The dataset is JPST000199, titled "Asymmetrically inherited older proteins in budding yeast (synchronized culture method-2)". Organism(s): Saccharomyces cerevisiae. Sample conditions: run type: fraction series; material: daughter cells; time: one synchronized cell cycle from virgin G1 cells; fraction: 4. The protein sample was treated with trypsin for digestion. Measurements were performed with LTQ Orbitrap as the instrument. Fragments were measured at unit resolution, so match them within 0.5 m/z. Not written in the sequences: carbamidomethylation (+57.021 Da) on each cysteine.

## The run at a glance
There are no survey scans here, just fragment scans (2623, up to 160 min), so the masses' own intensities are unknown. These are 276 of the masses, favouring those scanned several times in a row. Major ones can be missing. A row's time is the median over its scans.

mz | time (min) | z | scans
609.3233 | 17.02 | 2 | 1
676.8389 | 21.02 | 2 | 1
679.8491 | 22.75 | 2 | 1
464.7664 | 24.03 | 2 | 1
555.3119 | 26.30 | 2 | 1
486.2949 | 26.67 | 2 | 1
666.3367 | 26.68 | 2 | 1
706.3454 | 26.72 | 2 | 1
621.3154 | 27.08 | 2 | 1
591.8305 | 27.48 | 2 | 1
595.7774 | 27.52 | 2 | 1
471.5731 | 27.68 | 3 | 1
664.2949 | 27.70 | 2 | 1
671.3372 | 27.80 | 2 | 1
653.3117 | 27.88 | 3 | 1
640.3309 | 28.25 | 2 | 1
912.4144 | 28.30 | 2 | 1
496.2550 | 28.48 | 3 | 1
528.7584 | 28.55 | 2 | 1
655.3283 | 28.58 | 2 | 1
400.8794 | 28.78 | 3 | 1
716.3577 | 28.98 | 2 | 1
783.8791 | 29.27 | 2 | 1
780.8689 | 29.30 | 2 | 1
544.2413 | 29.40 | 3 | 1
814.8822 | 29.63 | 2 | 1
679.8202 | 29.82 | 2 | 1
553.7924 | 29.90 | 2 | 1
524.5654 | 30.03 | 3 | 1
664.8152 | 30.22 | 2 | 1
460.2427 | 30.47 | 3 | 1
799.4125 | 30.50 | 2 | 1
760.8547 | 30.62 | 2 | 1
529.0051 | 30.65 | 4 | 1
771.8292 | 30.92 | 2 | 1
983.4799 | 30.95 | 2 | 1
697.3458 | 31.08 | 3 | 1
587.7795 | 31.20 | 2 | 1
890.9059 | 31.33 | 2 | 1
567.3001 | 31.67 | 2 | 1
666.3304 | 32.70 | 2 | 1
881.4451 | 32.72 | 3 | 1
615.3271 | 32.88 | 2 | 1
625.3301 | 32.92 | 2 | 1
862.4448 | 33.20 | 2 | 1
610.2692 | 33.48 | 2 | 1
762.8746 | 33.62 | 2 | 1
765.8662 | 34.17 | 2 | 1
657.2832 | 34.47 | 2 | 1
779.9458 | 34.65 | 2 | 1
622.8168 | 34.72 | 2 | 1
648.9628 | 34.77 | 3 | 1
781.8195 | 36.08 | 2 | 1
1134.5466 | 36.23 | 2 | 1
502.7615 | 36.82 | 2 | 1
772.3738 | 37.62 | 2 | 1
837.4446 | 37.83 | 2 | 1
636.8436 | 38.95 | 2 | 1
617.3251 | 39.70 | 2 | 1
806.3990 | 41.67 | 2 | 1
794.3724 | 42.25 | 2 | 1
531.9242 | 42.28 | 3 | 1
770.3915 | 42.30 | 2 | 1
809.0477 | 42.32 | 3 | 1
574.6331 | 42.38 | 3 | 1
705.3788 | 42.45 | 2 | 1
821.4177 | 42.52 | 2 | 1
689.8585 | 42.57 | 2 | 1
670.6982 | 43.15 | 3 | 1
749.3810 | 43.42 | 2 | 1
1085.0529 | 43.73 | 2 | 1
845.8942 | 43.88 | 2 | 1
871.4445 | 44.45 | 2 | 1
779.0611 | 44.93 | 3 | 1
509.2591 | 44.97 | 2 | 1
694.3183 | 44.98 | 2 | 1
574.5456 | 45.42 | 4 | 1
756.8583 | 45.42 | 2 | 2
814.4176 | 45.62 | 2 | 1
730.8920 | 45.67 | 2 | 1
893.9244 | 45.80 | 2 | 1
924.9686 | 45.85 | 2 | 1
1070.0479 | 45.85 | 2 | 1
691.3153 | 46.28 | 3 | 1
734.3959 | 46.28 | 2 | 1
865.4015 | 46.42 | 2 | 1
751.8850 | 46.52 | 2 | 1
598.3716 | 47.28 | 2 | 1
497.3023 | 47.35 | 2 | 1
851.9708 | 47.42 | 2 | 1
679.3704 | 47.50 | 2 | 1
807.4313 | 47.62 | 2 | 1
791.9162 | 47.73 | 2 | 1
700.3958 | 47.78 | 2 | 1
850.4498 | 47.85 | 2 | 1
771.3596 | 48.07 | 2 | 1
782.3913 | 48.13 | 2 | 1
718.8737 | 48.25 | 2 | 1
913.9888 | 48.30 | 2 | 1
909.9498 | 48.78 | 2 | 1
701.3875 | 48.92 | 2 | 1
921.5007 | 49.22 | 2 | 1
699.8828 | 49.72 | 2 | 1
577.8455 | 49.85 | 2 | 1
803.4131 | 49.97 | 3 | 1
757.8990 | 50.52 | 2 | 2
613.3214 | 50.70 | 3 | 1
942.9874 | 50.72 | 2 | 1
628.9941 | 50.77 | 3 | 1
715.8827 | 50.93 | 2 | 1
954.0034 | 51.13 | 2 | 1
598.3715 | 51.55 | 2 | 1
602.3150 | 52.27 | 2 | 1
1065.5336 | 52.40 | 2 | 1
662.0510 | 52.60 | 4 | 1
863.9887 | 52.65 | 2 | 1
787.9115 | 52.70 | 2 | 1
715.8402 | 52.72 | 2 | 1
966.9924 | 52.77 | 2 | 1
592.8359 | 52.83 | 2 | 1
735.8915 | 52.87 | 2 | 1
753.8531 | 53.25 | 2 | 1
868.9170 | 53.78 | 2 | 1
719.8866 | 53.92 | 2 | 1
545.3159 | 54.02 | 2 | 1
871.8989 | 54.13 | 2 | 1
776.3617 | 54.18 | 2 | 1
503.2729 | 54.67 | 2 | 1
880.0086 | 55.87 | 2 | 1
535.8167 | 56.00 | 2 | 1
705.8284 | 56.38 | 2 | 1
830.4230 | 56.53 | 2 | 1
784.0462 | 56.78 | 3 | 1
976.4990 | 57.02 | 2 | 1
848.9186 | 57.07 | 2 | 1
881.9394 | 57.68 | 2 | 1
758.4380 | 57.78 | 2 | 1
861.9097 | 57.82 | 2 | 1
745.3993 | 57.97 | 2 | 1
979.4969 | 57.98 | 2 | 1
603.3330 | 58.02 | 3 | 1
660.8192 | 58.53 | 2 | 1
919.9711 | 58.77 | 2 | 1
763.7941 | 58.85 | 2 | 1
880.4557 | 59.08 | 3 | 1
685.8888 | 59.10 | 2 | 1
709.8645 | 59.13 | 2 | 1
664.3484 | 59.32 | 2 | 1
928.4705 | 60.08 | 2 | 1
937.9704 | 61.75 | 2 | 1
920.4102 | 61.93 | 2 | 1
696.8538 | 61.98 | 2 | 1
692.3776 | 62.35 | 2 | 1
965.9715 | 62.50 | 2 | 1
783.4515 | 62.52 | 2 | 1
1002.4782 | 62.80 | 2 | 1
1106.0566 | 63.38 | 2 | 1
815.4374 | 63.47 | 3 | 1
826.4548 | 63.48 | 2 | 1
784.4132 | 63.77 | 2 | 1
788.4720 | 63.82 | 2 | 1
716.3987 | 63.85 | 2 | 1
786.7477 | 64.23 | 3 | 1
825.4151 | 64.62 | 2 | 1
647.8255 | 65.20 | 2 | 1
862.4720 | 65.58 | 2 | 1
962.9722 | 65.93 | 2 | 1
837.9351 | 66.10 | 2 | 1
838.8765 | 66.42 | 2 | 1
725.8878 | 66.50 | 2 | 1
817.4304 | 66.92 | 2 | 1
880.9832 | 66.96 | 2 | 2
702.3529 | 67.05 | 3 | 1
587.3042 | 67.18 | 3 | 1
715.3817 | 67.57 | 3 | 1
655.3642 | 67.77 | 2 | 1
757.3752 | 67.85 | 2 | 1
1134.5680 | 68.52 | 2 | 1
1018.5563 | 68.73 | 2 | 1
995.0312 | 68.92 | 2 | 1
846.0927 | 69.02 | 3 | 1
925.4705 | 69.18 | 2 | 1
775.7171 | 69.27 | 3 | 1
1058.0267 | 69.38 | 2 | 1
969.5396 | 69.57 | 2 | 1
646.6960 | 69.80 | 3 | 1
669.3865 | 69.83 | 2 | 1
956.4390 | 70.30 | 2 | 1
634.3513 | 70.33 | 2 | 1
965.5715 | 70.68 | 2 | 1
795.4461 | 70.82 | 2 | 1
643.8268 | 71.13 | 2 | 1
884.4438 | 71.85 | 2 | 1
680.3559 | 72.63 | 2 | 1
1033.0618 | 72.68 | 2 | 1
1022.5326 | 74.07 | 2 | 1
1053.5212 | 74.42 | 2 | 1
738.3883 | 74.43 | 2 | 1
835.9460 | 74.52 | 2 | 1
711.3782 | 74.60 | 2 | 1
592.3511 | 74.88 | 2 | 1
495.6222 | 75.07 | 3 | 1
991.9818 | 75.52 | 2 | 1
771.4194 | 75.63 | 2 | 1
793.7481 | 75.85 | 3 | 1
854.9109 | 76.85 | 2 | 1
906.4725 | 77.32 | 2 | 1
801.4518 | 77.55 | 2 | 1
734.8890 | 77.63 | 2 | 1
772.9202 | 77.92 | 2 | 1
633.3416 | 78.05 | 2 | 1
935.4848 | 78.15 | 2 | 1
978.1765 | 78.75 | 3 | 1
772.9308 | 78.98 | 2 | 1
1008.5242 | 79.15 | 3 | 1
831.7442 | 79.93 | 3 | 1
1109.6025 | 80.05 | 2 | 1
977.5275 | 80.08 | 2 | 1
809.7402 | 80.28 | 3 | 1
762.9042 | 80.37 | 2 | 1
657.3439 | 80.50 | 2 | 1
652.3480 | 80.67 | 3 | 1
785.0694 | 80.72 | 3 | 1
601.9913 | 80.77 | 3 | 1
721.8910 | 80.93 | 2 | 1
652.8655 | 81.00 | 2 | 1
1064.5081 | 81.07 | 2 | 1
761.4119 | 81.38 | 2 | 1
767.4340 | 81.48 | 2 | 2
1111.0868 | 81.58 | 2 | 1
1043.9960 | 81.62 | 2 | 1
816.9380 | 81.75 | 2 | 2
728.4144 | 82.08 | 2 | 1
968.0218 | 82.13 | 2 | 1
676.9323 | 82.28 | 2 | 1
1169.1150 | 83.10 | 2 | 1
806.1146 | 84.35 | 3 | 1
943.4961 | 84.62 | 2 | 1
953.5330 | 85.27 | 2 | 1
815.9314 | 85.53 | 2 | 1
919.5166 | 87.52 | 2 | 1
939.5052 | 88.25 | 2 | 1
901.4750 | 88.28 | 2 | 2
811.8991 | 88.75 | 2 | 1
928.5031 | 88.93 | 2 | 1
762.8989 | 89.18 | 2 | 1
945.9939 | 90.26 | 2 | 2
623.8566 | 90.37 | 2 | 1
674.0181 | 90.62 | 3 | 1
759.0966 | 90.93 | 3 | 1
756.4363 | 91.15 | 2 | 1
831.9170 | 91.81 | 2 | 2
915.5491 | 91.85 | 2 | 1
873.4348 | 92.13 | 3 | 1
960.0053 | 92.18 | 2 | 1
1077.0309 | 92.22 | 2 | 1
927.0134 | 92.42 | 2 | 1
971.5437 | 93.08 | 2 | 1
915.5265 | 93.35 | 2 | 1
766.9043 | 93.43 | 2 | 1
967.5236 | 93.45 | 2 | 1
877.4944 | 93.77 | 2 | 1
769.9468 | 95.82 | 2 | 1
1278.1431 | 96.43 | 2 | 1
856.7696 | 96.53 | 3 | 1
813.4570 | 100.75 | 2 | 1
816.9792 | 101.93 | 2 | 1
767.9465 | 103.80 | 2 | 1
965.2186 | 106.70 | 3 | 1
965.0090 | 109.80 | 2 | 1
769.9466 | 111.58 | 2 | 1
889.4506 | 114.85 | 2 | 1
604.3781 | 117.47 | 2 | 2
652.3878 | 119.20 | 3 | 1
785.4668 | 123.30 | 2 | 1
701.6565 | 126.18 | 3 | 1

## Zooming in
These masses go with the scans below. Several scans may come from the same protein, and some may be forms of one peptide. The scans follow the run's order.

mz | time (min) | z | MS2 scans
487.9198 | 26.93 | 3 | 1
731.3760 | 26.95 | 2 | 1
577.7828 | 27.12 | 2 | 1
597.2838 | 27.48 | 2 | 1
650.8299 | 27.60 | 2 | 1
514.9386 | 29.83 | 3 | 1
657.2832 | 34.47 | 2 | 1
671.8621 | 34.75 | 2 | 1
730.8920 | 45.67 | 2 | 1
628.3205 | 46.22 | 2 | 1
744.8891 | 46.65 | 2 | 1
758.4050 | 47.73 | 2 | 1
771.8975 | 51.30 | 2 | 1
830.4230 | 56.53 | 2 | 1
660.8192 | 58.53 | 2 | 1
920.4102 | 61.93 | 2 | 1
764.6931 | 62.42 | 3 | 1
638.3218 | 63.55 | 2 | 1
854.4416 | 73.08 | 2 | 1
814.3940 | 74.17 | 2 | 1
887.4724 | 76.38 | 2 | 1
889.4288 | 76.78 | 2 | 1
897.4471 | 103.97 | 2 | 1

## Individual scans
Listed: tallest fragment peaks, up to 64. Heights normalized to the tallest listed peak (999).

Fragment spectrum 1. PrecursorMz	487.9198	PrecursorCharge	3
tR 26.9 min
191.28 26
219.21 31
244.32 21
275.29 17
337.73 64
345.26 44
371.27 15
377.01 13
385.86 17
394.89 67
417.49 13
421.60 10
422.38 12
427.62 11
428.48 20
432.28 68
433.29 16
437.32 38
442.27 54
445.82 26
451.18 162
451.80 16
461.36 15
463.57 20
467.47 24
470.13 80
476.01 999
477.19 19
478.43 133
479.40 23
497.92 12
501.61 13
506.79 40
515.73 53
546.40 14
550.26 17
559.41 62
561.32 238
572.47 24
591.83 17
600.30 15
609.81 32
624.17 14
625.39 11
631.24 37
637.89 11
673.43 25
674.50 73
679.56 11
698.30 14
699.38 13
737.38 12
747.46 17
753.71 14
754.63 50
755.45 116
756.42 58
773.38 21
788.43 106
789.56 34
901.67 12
Ion assignments:
244.32	y2 +PK
345.26	y3 +T
432.28	y4 +S
561.32	y5 +E
674.50	y6 +I
445.82	y8 2+ +TD
572.47	b6
673.43	b7 +T
788.43	b8 +D
394.89	b8 2+
451.18	b9 2+ +I
515.73	b10 2+ +E
559.41	b11 2+ +S
609.81	b12 2+ +T
442.27	b9-H2O 2+
506.79	b10-H2O 2+
433.29	y4 M+1
Leading candidate: KIEGGSTDIESTPK (prob. 99%)
Source protein: Histone chaperone ASF1 (ASF1, P32447)

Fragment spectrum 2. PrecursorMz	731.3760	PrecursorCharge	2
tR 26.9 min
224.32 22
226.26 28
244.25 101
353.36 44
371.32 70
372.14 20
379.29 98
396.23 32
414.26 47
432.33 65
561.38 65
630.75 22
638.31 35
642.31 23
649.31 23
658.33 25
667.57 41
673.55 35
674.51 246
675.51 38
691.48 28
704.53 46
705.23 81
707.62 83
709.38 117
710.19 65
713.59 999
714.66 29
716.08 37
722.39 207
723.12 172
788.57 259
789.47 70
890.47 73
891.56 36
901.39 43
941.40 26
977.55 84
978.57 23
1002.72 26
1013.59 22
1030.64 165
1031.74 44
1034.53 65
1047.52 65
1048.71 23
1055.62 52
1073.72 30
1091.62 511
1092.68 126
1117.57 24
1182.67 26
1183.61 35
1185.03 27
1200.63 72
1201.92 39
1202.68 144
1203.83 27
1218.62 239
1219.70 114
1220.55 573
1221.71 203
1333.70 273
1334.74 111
The same neutral mass as scan 1, at another charge and at about the same time. Shared peaks include scan 1's b7, b8, y2, y4, y5 and y6.
Ion assignments:
244.25	y2 +PK
432.33	y4 +ST
561.38	y5 +E
674.51	y6 +I
890.47	y8 +TD
977.55	y9 +S
1034.53	y10 +G
1091.62	y11 +G
1220.55	y12 +E
1333.70	y13 +I
667.57	y13 2+
371.32	b3 +KIE
673.55	b7
788.57	b8 +D
1030.64	b10 +IE
1117.57	b11 +S
1218.62	b12 +T
226.26	y2-H2O
414.26	y4-H2O
1202.68	y12-H2O
224.32	b2-H2O
353.36	b3-H2O
1013.59	b10-NH3
1200.63	b12-H2O
722.39	precursor-H2O 2+
372.14	b3 M+1
675.51	y6 M+1
891.56	y8 M+1
978.57	y9 M+1
1031.74	b10 M+1
1092.68	y11 M+1
1203.83	y12-H2O M+1
1219.70	b12 M+1
1221.71	y12 M+1
1334.74	y13 M+1
Leading candidate: KIEGGSTDIESTPK (prob. 99%)
Source protein: Histone chaperone ASF1 (ASF1, P32447)

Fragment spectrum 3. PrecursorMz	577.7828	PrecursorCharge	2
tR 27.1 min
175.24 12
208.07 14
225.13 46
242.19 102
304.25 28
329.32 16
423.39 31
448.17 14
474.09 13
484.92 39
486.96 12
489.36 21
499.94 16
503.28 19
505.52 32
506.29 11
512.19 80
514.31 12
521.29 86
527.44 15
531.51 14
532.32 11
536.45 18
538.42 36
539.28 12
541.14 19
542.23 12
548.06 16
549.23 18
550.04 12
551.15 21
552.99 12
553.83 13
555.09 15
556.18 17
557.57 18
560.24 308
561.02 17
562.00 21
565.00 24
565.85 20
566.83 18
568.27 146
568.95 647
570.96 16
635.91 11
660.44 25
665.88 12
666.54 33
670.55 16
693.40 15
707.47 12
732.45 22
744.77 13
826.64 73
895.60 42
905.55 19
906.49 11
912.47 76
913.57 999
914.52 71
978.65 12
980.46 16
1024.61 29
Ion assignments:
423.39	y3 +LER(+6.02)
538.42	y4 +D
666.54	y5 +Q
826.64	y6 +C
913.57	y7 +S
521.29	y8 2+ +Q
242.19	b2 +IQ
489.36	b4 +SC
732.45	b6 +QD
895.60	y7-H2O
1024.61	y8-NH3
225.13	b2-NH3
568.95	precursor-H2O 2+
539.28	y4 M+1
914.52	y7 M+1
Leading candidate: IQSCQDLER(+6.02) (prob. 99%)
Source protein: L-2-aminoadipate reductase (LYS2, P07702)

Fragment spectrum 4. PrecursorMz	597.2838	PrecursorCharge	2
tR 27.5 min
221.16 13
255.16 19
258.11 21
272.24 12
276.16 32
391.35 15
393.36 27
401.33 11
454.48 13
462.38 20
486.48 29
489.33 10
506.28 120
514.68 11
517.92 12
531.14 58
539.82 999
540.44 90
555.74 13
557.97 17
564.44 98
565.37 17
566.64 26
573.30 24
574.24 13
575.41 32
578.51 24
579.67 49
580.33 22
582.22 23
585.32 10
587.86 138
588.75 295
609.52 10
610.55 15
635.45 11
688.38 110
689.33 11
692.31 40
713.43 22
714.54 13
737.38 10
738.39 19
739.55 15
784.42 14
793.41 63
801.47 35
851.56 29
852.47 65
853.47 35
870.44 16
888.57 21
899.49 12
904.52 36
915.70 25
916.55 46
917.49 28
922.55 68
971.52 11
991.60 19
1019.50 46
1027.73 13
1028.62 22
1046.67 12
Ion assignments:
393.36	y3 +SMR
506.28	y4 +I
692.31	y6 +GE
793.41	y7 +T
922.55	y8 +E
539.82	y9 2+ +R
688.38	b6
801.47	b7 +I
888.57	b8 +S
1019.50	b9 +M
904.52	y8-H2O
587.86	precursor-H2O 2+
689.33	b6 M+1
Leading candidate: DRETGEISMR (prob. 99%)
Source protein: Ribosome biogenesis protein SSF1 (SSF1, P38789) (or a close relative)

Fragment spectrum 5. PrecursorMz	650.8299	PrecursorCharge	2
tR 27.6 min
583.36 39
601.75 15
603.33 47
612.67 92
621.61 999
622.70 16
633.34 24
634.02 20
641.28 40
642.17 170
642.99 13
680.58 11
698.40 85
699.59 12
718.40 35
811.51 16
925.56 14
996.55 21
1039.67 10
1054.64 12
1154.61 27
Ion assignments:
603.33	y5
718.40	y6 +D
583.36	b5
698.40	b6 +D
811.51	b7 +I
925.56	b8 +N
1039.67	b9 +N
1154.61	b10 +D
642.17	precursor-H2O 2+
699.59	b6 M+1
Leading candidate: RPTIDDINNDK (prob. 99%)
Source protein: Serine/threonine-protein kinase PSK1 (PSK1, P31374)

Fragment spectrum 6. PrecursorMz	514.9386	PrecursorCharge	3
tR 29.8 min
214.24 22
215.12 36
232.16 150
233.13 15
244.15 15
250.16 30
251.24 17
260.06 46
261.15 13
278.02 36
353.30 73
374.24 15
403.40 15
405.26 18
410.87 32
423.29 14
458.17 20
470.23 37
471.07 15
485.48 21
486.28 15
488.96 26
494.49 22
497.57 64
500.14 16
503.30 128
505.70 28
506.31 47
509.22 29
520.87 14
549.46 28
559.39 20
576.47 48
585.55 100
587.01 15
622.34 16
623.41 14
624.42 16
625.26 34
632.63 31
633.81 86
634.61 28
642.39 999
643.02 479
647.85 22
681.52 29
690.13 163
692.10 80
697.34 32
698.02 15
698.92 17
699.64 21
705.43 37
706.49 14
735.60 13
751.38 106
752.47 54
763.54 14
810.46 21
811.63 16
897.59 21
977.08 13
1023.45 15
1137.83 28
Ion assignments:
549.46	y5
470.23	y8 2+ +LDR(+6.02)
585.55	y10 2+ +ET
642.39	y11 2+ +N
692.10	y12 2+ +V
260.06	b2 +CV
503.30	b4 +NE
250.16	y2-H2O
232.16	a2
633.81	y11-NH3 2+ or y11-H2O 2+
Leading candidate: CVNETLDR(+6.02)PLADK(+6.02) (prob. 99%)
Source protein: rDNA transcriptional regulator POL5 (POL5, P39985)

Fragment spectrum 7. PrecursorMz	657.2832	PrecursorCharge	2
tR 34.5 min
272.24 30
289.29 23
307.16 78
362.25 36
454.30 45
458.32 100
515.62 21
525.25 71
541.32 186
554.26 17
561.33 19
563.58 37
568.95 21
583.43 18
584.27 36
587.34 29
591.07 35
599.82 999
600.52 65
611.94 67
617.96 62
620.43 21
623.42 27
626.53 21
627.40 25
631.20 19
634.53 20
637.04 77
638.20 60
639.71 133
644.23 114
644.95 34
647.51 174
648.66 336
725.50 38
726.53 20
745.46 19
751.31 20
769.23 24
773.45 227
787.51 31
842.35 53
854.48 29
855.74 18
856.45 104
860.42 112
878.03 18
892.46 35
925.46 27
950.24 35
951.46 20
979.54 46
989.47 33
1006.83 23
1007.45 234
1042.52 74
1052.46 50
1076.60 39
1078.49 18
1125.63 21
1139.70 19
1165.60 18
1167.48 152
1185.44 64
Ion assignments:
307.16	y2 +CK
454.30	y3 +F
541.32	y4 +S
856.45	y6 +WE
1042.52	y8 +GE
599.82	y9 2+ +R
272.24	b2 +DR
458.32	b4 +GE
644.23	b5 +W
773.45	b6 +E
860.42	b7 +S
1007.45	b8 +F
1167.48	b9 +C
289.29	y2-H2O
627.40	b5-NH3
842.35	b7-H2O
989.47	b8-H2O
979.54	a8
648.66	precursor-H2O 2+
Leading candidate: DRGEWESFCK (prob. 99%)
Source protein: Alcohol O-acetyltransferase 2 (ATF2, P53296)

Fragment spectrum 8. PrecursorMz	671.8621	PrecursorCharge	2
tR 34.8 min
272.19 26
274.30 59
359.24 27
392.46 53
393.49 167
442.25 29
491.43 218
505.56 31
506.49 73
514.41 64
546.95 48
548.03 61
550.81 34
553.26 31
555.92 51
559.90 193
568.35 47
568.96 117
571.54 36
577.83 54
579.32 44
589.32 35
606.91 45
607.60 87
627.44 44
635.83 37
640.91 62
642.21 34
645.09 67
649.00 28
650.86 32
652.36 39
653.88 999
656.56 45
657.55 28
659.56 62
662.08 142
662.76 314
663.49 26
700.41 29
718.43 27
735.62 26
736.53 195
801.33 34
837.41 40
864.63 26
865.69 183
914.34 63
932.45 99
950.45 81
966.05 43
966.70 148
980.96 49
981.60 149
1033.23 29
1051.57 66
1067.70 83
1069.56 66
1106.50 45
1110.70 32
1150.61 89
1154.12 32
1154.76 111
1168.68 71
Ion assignments:
393.49	y3 +LVR(+6.02)
506.49	y4 +I
607.60	y5 +T
865.69	y7 +EE
966.70	y8 +T
1067.70	y9 +T
1154.76	y10 +S
837.41	b8
950.45	b9 +I
568.96	y10-H2O 2+
359.24	b4-H2O
589.32	b6-H2O
718.43	b7-H2O
932.45	b9-H2O
736.53	y6 or b7
662.76	precursor-H2O 2+
Leading candidate: TSSTTEETILVR(+6.02) (prob. 99%)
Source protein: Ribosomal lysine N-methyltransferase 1 (RKM1, Q08961)

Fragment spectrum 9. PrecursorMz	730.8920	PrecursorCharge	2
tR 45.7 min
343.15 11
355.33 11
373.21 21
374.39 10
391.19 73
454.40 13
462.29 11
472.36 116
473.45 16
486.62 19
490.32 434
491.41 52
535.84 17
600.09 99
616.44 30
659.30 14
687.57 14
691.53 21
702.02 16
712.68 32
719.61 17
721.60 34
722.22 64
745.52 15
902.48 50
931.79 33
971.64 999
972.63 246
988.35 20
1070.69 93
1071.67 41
Ion assignments:
616.44	y5
971.64	y8 +PEE
1070.69	y9 +V
600.09	y10 2+ +K
391.19	b3 +FDK
490.32	b4 +V
373.21	b3-H2O
472.36	b4-H2O
491.41	b4 M+1
972.63	y8 M+1
1071.67	y9 M+1
Leading candidate: FDKVPEESIQLR (prob. 90%)
Source protein: Ribosomal RNA-processing protein 12 (RRP12, Q12754)

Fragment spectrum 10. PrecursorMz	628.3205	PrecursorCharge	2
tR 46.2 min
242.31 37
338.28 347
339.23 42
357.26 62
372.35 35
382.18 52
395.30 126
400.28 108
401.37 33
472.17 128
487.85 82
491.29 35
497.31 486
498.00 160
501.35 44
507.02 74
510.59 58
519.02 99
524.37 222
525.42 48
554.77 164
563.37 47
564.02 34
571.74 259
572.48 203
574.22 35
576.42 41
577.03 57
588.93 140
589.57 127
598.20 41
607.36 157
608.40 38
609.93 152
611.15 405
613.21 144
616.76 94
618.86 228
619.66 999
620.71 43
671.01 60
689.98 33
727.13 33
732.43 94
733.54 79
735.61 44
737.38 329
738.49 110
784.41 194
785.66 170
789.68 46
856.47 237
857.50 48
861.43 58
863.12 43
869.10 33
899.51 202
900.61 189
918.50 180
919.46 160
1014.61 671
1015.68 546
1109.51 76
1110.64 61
Ion assignments:
338.28	y2 +YR
524.37	y4 +GE
784.41	y6 +FL
899.51	y7 +D
1014.61	y8 +D
571.74	y9 2+ +K
242.31	b2 +IK
357.26	b3 +D
472.17	b4 +D
732.43	b6 +FL
789.68	b7 +G
395.30	b7 2+
918.50	b8 +E
619.66	precursor-H2O 2+
525.42	y4 M+1
1015.68	y8 M+1
Leading candidate: IKDDFLGEYR (prob. 99%)
Source protein: Ribokinase (RBK1, P25332)

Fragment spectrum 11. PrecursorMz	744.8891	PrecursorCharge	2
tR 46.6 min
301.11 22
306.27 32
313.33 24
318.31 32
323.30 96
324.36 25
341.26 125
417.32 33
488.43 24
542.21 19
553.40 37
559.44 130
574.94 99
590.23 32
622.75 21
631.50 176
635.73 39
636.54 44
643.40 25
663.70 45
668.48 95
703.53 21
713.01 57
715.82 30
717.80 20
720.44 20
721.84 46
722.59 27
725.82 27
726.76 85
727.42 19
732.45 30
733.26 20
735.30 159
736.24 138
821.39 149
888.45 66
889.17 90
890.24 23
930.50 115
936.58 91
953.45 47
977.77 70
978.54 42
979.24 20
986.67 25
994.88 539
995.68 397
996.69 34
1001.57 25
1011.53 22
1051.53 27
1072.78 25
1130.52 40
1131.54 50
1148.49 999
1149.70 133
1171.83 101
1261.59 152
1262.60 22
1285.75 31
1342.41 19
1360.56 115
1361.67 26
Ion assignments:
318.31	y3 +NGK
417.32	y4 +V
488.43	y5 +A
559.44	y6 +A
821.39	y8 +FD
936.58	y9 +D
1051.53	y10 +D
1148.49	y11 +P
574.94	y11 2+
1261.59	y12 +I
631.50	y12 2+
1360.56	y13 +V
341.26	b3 +KVI
553.40	b5 +PD
668.48	b6 +D
930.50	b8 +FD
1001.57	b9 +A
1171.83	b11 +AV
1285.75	b12 +N
301.11	y3-NH3
1130.52	y11-H2O
1131.54	y11-NH3
323.30	b3-H2O
313.33	a3
1262.60	y12 M+1
1361.67	y13 M+1
Leading candidate: KVIPDDFDAAVNGK (prob. 99%)
Source protein: Eukaryotic translation initiation factor 2 subunit beta (SUI3, P09064)

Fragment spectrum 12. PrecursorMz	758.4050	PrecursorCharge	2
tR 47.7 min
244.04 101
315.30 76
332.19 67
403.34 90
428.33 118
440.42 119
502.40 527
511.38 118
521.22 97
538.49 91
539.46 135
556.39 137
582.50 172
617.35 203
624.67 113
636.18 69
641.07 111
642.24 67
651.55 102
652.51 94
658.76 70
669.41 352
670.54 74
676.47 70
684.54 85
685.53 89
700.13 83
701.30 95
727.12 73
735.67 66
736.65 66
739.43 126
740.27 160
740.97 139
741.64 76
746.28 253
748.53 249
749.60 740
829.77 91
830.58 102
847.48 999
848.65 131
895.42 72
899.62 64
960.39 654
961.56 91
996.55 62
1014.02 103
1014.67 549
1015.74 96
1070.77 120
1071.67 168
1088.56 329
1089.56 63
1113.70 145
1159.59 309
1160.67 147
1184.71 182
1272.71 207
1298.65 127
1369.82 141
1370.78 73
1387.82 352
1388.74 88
Ion assignments:
332.19	y3 +NAK
403.34	y4 +A
502.40	y5 +V
617.35	y6 +D
746.28	y7 +E
847.48	y8 +T
960.39	y9 +I
1088.56	y10 +Q
1159.59	y11 +A
1272.71	y12 +I
1387.82	y13 +D
244.04	b2 +KD
428.33	b4 +IA
556.39	b5 +Q
669.41	b6 +I
899.62	b8 +TE
1014.67	b9 +D
1113.70	b10 +V
1184.71	b11 +A
1298.65	b12 +N
1369.82	b13 +A
315.30	y3-NH3
1071.67	y10-NH3
538.49	b5-H2O
539.46	b5-NH3
651.55	b6-H2O
996.55	b9-H2O
685.53	b13 2+ or y13-H2O 2+
749.60	precursor-H2O 2+
670.54	b6 M+1
848.65	y8 M+1
961.56	y9 M+1
1015.74	b9 M+1
1089.56	y10 M+1
1160.67	y11 M+1
1388.74	y13 M+1
Leading candidate: KDIAQITEDVANAK (prob. 99%)
Source protein: Nucleoporin NUP159 (NUP159, P40477)

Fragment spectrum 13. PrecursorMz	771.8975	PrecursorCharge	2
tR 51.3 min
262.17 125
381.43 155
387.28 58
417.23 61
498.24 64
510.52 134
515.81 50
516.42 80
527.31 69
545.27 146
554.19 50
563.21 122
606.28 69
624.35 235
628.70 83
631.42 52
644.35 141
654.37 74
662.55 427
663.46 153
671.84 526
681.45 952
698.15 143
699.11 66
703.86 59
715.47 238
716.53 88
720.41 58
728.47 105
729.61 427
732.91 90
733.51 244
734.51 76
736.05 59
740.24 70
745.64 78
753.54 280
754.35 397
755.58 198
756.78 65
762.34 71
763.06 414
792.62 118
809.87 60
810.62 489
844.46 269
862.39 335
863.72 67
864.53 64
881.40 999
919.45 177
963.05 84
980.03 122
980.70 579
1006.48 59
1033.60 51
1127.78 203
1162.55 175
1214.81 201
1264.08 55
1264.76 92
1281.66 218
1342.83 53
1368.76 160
Ion assignments:
381.43	y3 +LSR(+6.02)
510.52	y4 +E
624.35	y5 +N
681.45	y6 +G
810.62	y7 +E
881.40	y8 +A
980.70	y9 +V
1127.78	y10 +F
1214.81	y11 +S
1342.83	y12 +Q
671.84	y12 2+
563.21	b5
662.55	b6 +V
733.51	b7 +A
862.39	b8 +E
919.45	b9 +G
1033.60	b10 +N
1162.55	b11 +E
863.72	y8-H2O
545.27	b5-H2O
644.35	b6-H2O
715.47	b7-H2O
844.46	b8-H2O
763.06	precursor-H2O 2+
663.46	b6 M+1
734.51	b7 M+1
Leading candidate: TVQSFVAEGNELSR(+6.02) (prob. 99%)
Source protein: ATP-dependent permease MDL2, mitochondrial (MDL2, P33311)

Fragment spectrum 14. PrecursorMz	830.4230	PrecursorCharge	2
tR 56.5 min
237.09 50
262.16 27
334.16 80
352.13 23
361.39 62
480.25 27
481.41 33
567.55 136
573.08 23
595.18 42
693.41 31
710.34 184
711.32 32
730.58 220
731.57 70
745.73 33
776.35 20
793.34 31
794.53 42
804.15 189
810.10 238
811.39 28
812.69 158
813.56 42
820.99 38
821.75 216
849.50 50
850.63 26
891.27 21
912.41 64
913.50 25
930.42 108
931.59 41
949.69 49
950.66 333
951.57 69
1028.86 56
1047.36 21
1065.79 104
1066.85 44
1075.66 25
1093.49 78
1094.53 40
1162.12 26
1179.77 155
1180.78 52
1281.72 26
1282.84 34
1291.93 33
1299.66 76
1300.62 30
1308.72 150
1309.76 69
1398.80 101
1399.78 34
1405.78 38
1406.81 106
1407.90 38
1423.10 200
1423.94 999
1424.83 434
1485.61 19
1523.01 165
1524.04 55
Ion assignments: none
Leading candidate: unknown

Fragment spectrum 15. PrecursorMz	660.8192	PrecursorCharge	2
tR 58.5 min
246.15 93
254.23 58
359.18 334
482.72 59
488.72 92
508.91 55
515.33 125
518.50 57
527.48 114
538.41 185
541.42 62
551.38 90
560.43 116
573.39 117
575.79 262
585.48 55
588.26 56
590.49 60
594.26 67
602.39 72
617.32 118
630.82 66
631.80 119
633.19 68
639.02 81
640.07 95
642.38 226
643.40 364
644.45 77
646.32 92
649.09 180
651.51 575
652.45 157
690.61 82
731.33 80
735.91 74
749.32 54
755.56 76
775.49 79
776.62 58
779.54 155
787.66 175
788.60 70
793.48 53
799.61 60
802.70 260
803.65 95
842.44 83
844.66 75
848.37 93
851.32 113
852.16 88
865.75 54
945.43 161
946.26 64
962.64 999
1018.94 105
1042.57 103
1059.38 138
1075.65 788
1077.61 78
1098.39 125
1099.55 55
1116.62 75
Ion assignments:
602.39	y5
802.70	y7 +AE
962.64	y8 +C
1075.65	y9 +I
538.41	y9 2+
246.15	b2 +NM
359.18	b3 +I
590.49	b5 +CA
585.48	y5-NH3
945.43	y8-NH3
573.39	b5-NH3
1042.57	b9-NH3
651.51	precursor-H2O 2+
803.65	y7 M+1
946.26	y8-NH3 M+1
Leading candidate: NMICAENLLDK (prob. 99%)
Source protein: Coupling of ubiquitin conjugation to ER degradation protein 1 (CUE1, P38428)

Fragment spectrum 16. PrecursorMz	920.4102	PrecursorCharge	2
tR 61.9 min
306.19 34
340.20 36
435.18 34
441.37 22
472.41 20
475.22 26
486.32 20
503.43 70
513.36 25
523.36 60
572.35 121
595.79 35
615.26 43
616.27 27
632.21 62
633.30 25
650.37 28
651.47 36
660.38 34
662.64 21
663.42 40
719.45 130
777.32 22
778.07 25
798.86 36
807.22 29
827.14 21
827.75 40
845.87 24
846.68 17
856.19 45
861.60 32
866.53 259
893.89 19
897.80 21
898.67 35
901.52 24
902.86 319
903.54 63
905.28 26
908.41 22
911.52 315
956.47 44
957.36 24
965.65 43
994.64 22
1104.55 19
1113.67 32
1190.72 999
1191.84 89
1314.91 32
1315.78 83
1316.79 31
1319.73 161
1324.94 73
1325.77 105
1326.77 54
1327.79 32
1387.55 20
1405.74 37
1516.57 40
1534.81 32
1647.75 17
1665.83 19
Ion assignments:
306.19	y2 +MR
435.18	y3 +E
572.35	y4 +H
719.45	y5 +F
866.53	y6 +F
965.65	y7 +V
1190.72	y9 +PQ
1319.73	y10 +E
660.38	y10 2+
856.19	y13 2+ +NNY
650.37	b5
1405.74	b11
1534.81	b12 +E
1665.83	b13 +M
340.20	b3-H2O
503.43	b4-H2O
956.47	b8-H2O
1104.55	b9-NH3
1647.75	b13-H2O
911.52	precursor-H2O 2+
957.36	b8-H2O M+1
1191.84	y9 M+1
Leading candidate: ENNYEPQVFFHEMR (prob. 99%)
Source protein: C-22 sterol desaturase ERG5 (ERG5, P54781)

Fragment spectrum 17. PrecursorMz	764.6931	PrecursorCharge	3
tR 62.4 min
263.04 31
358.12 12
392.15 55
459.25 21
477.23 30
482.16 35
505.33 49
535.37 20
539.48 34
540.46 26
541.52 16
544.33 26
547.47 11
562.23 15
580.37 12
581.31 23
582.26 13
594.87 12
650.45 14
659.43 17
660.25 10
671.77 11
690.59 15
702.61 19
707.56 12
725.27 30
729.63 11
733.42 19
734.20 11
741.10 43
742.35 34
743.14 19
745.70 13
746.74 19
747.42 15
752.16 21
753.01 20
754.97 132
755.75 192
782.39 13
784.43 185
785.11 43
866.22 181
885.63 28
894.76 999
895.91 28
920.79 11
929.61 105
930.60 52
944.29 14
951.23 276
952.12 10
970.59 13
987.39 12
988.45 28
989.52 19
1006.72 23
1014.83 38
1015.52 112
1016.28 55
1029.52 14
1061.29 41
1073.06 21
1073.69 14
Ion assignments:
741.10	y12 2+
784.43	y13 2+ +S
866.22	y14 2+ +Y
894.76	y15 2+ +G
951.23	y16 2+ +I
1015.52	y17 2+ +E
1073.06	y18 2+ +D
263.04	b2 +FD
725.27	b6
755.75	b13 2+
477.23	a4
Leading candidate: FDEIGYSYETHPAPYIAYR (prob. 99%)
Source protein: Dolichyl-phosphate-mannose--protein mannosyltransferase 4 (PMT4, P46971)

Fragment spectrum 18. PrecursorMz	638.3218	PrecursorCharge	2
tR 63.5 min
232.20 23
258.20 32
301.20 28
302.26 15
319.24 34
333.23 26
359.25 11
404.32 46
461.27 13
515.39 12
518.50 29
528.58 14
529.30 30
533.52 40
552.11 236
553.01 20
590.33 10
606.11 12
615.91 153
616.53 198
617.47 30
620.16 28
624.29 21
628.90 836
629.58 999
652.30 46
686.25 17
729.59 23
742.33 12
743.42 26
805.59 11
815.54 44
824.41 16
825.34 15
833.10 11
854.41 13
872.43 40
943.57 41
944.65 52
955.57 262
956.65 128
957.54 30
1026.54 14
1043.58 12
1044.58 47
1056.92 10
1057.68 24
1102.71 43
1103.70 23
Ion assignments:
533.52	y5
319.24	b4
743.42	b9
301.20	b4-H2O
872.43	b10-H2O
629.58	precursor-H2O 2+
Leading candidate: GGFGGPRGGFGGPR (prob. 90%)
Source protein: Serine/arginine (SR)-type shuttling mRNA binding protein NPL3 (NPL3, Q01560)

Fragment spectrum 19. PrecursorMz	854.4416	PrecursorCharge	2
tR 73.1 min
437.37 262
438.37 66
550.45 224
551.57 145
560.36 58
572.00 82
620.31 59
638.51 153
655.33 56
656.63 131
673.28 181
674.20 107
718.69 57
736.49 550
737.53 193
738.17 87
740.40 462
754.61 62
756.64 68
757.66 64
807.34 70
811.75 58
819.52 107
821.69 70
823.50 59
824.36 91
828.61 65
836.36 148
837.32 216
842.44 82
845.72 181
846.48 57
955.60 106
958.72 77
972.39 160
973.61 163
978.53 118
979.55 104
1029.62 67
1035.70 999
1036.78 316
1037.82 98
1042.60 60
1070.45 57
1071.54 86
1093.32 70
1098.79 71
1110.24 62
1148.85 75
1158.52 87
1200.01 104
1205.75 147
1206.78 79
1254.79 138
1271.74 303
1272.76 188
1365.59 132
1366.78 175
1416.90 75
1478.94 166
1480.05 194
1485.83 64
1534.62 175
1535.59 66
Ion assignments:
437.37	y3 +YVR
550.45	y4 +I
736.49	y6 +GE
978.53	y8 +EI
1035.70	y9 +G
1148.85	y10 +I
1205.75	y11 +G
1478.94	y13 +IC
560.36	b5
1029.62	b10
1158.52	b11 +E
1271.74	b12 +I
655.33	b6-H2O
842.44	b8-NH3
955.60	b9-NH3
1254.79	b12-NH3
1416.90	b13-H2O
845.72	precursor-H2O 2+
438.37	y3 M+1
737.53	y6 M+1
1036.78	y9 M+1
1206.78	y11 M+1
1272.76	b12 M+1
Leading candidate: TQICGIGEIGEIYVR (prob. 99%)
Source protein: L-2-aminoadipate reductase (LYS2, P07702)

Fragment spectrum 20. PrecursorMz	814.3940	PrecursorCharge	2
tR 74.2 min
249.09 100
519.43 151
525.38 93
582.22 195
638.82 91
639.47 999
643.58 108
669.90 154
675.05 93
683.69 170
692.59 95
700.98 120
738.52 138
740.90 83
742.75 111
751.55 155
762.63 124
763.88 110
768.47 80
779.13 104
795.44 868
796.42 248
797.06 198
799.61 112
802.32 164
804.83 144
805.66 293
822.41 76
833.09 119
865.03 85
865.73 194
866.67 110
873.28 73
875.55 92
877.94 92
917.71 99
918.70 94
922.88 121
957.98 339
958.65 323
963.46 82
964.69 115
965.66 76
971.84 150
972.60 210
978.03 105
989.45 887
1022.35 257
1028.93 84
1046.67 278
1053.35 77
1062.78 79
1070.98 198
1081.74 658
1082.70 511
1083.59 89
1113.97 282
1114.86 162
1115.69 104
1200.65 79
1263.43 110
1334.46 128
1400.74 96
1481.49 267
Ion assignments:
525.38	y4
582.22	y5 +G
639.47	y6 +G
738.52	y7 +V
795.44	y8 +G
958.65	y9 +Y
1200.65	y11 +EI
1400.74	y13 +AE
700.98	y13 2+
989.45	b9
1046.67	b10 +G
1263.43	b12 +GC
1334.46	b13 +A
1481.49	b14 +F
1053.35	y10-H2O
873.28	b8-NH3
805.66	precursor-H2O 2+
796.42	y8 M+1
Leading candidate: NIAEEIYGVGGCAFK (prob. 99%)
Source protein: Arginyl-tRNA--protein transferase 1 (ATE1, P16639)

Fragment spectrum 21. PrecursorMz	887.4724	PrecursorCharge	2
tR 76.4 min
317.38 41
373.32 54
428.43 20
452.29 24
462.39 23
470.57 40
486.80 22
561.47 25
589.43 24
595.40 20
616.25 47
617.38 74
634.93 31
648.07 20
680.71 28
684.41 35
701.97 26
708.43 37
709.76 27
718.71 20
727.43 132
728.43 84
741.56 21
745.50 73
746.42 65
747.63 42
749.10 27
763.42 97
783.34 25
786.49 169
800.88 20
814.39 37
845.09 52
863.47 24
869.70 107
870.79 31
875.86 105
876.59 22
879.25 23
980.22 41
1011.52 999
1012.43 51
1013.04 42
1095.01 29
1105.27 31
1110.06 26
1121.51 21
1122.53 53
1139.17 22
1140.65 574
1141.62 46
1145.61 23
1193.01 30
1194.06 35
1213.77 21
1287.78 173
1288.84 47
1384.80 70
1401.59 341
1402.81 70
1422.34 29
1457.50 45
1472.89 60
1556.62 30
Ion assignments:
763.42	y6
1401.59	y12
1472.89	y13 +A
373.32	b4
1011.52	b10
1140.65	b11 +E
617.38	y5-NH3
745.50	y6-H2O
1384.80	y12-NH3
1122.53	b11-H2O
1012.43	b10 M+1
1141.62	b11 M+1
Leading candidate: LMGALLDEAPEHPKPR (prob. 75%)
Source protein: Transcriptional activator (DAL82, A6ZSG6), if the peptide is right

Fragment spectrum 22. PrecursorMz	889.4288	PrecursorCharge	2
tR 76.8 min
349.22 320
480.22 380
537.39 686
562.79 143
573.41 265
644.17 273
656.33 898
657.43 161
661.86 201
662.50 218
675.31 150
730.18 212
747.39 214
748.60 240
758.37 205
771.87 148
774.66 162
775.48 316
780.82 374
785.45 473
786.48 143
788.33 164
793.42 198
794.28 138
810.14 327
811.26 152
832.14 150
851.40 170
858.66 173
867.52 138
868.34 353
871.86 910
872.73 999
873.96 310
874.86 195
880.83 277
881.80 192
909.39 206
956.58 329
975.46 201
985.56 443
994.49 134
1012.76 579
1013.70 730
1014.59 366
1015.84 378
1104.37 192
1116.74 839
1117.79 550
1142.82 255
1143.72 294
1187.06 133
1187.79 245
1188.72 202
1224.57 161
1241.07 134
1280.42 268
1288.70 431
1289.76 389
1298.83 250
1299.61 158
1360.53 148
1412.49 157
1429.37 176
Ion assignments:
656.33	y6
785.45	y7 +E
985.56	y9 +VT
1116.74	y10 +M
1288.70	y12 +TA
662.50	b7
793.42	b8 +M
573.41	b6-H2O
975.46	b10-H2O
657.43	y6 M+1
786.48	y7 M+1
1117.79	y10 M+1
1289.76	y12 M+1
Leading candidate: VTSMATAMVTELGMSDK(+6.02) (prob. 90%)
Source protein: Mitochondrial inner membrane m-AAA protease component YTA12 (YTA12, P40341)

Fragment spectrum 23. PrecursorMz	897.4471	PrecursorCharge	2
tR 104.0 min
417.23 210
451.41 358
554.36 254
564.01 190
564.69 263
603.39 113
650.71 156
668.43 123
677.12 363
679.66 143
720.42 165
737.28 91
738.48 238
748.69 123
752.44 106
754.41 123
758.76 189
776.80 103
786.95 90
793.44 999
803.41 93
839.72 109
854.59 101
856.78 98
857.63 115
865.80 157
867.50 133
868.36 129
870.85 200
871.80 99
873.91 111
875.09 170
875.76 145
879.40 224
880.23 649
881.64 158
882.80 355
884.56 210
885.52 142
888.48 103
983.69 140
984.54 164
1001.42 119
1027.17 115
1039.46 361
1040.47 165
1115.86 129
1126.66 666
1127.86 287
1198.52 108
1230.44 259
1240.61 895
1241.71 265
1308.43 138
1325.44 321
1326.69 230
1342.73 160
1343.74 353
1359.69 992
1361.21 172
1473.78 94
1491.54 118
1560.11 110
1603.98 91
Ion assignments: none
Leading candidate: unassigned

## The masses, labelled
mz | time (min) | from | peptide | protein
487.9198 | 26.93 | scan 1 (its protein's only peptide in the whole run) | KIEGGSTDIESTPK | ASF1 (rests on one peptide)
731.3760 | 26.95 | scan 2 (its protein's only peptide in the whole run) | KIEGGSTDIESTPK | ASF1 (rests on one peptide)
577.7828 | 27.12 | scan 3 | IQSCQDLER(+6.02) | LYS2
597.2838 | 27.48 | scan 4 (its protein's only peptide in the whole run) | DRETGEISMR | SSF1 (or a close relative) (rests on one peptide)
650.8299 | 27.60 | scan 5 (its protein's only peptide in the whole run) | RPTIDDINNDK | PSK1 (rests on one peptide)
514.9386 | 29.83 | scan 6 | CVNETLDR(+6.02)PLADK(+6.02) | POL5
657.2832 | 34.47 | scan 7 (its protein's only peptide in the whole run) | DRGEWESFCK | ATF2 (rests on one peptide)
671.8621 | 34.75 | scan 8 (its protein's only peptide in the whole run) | TSSTTEETILVR(+6.02) | RKM1 (rests on one peptide)
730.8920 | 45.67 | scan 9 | FDKVPEESIQLR | RRP12
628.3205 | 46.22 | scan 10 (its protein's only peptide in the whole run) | IKDDFLGEYR | RBK1 (rests on one peptide)
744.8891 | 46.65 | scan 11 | KVIPDDFDAAVNGK | SUI3
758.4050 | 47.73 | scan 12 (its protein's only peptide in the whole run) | KDIAQITEDVANAK | NUP159 (rests on one peptide)
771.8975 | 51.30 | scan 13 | TVQSFVAEGNELSR(+6.02) | MDL2
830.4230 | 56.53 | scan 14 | unknown | -
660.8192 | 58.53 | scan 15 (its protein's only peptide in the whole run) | NMICAENLLDK | CUE1 (rests on one peptide)
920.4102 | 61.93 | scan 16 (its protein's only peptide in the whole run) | ENNYEPQVFFHEMR | ERG5 (rests on one peptide)
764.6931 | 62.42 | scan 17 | FDEIGYSYETHPAPYIAYR | PMT4
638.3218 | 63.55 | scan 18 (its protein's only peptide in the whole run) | GGFGGPRGGFGGPR | NPL3 (rests on one peptide)
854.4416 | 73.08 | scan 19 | TQICGIGEIGEIYVR | LYS2
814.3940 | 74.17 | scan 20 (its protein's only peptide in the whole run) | NIAEEIYGVGGCAFK | ATE1 (rests on one peptide)
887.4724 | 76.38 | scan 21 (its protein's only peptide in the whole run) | LMGALLDEAPEHPKPR (uncertain) | DAL82, if the peptide is right (rests on one peptide)
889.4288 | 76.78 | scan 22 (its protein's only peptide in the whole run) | VTSMATAMVTELGMSDK(+6.02) | YTA12 (rests on one peptide)
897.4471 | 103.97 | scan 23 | unknown | -

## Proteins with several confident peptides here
- Scans 3 and 19: 2 peptides of L-2-aminoadipate reductase (LYS2, P07702). These scans cover residues 125-133 and 611-625 of its 1392 residues.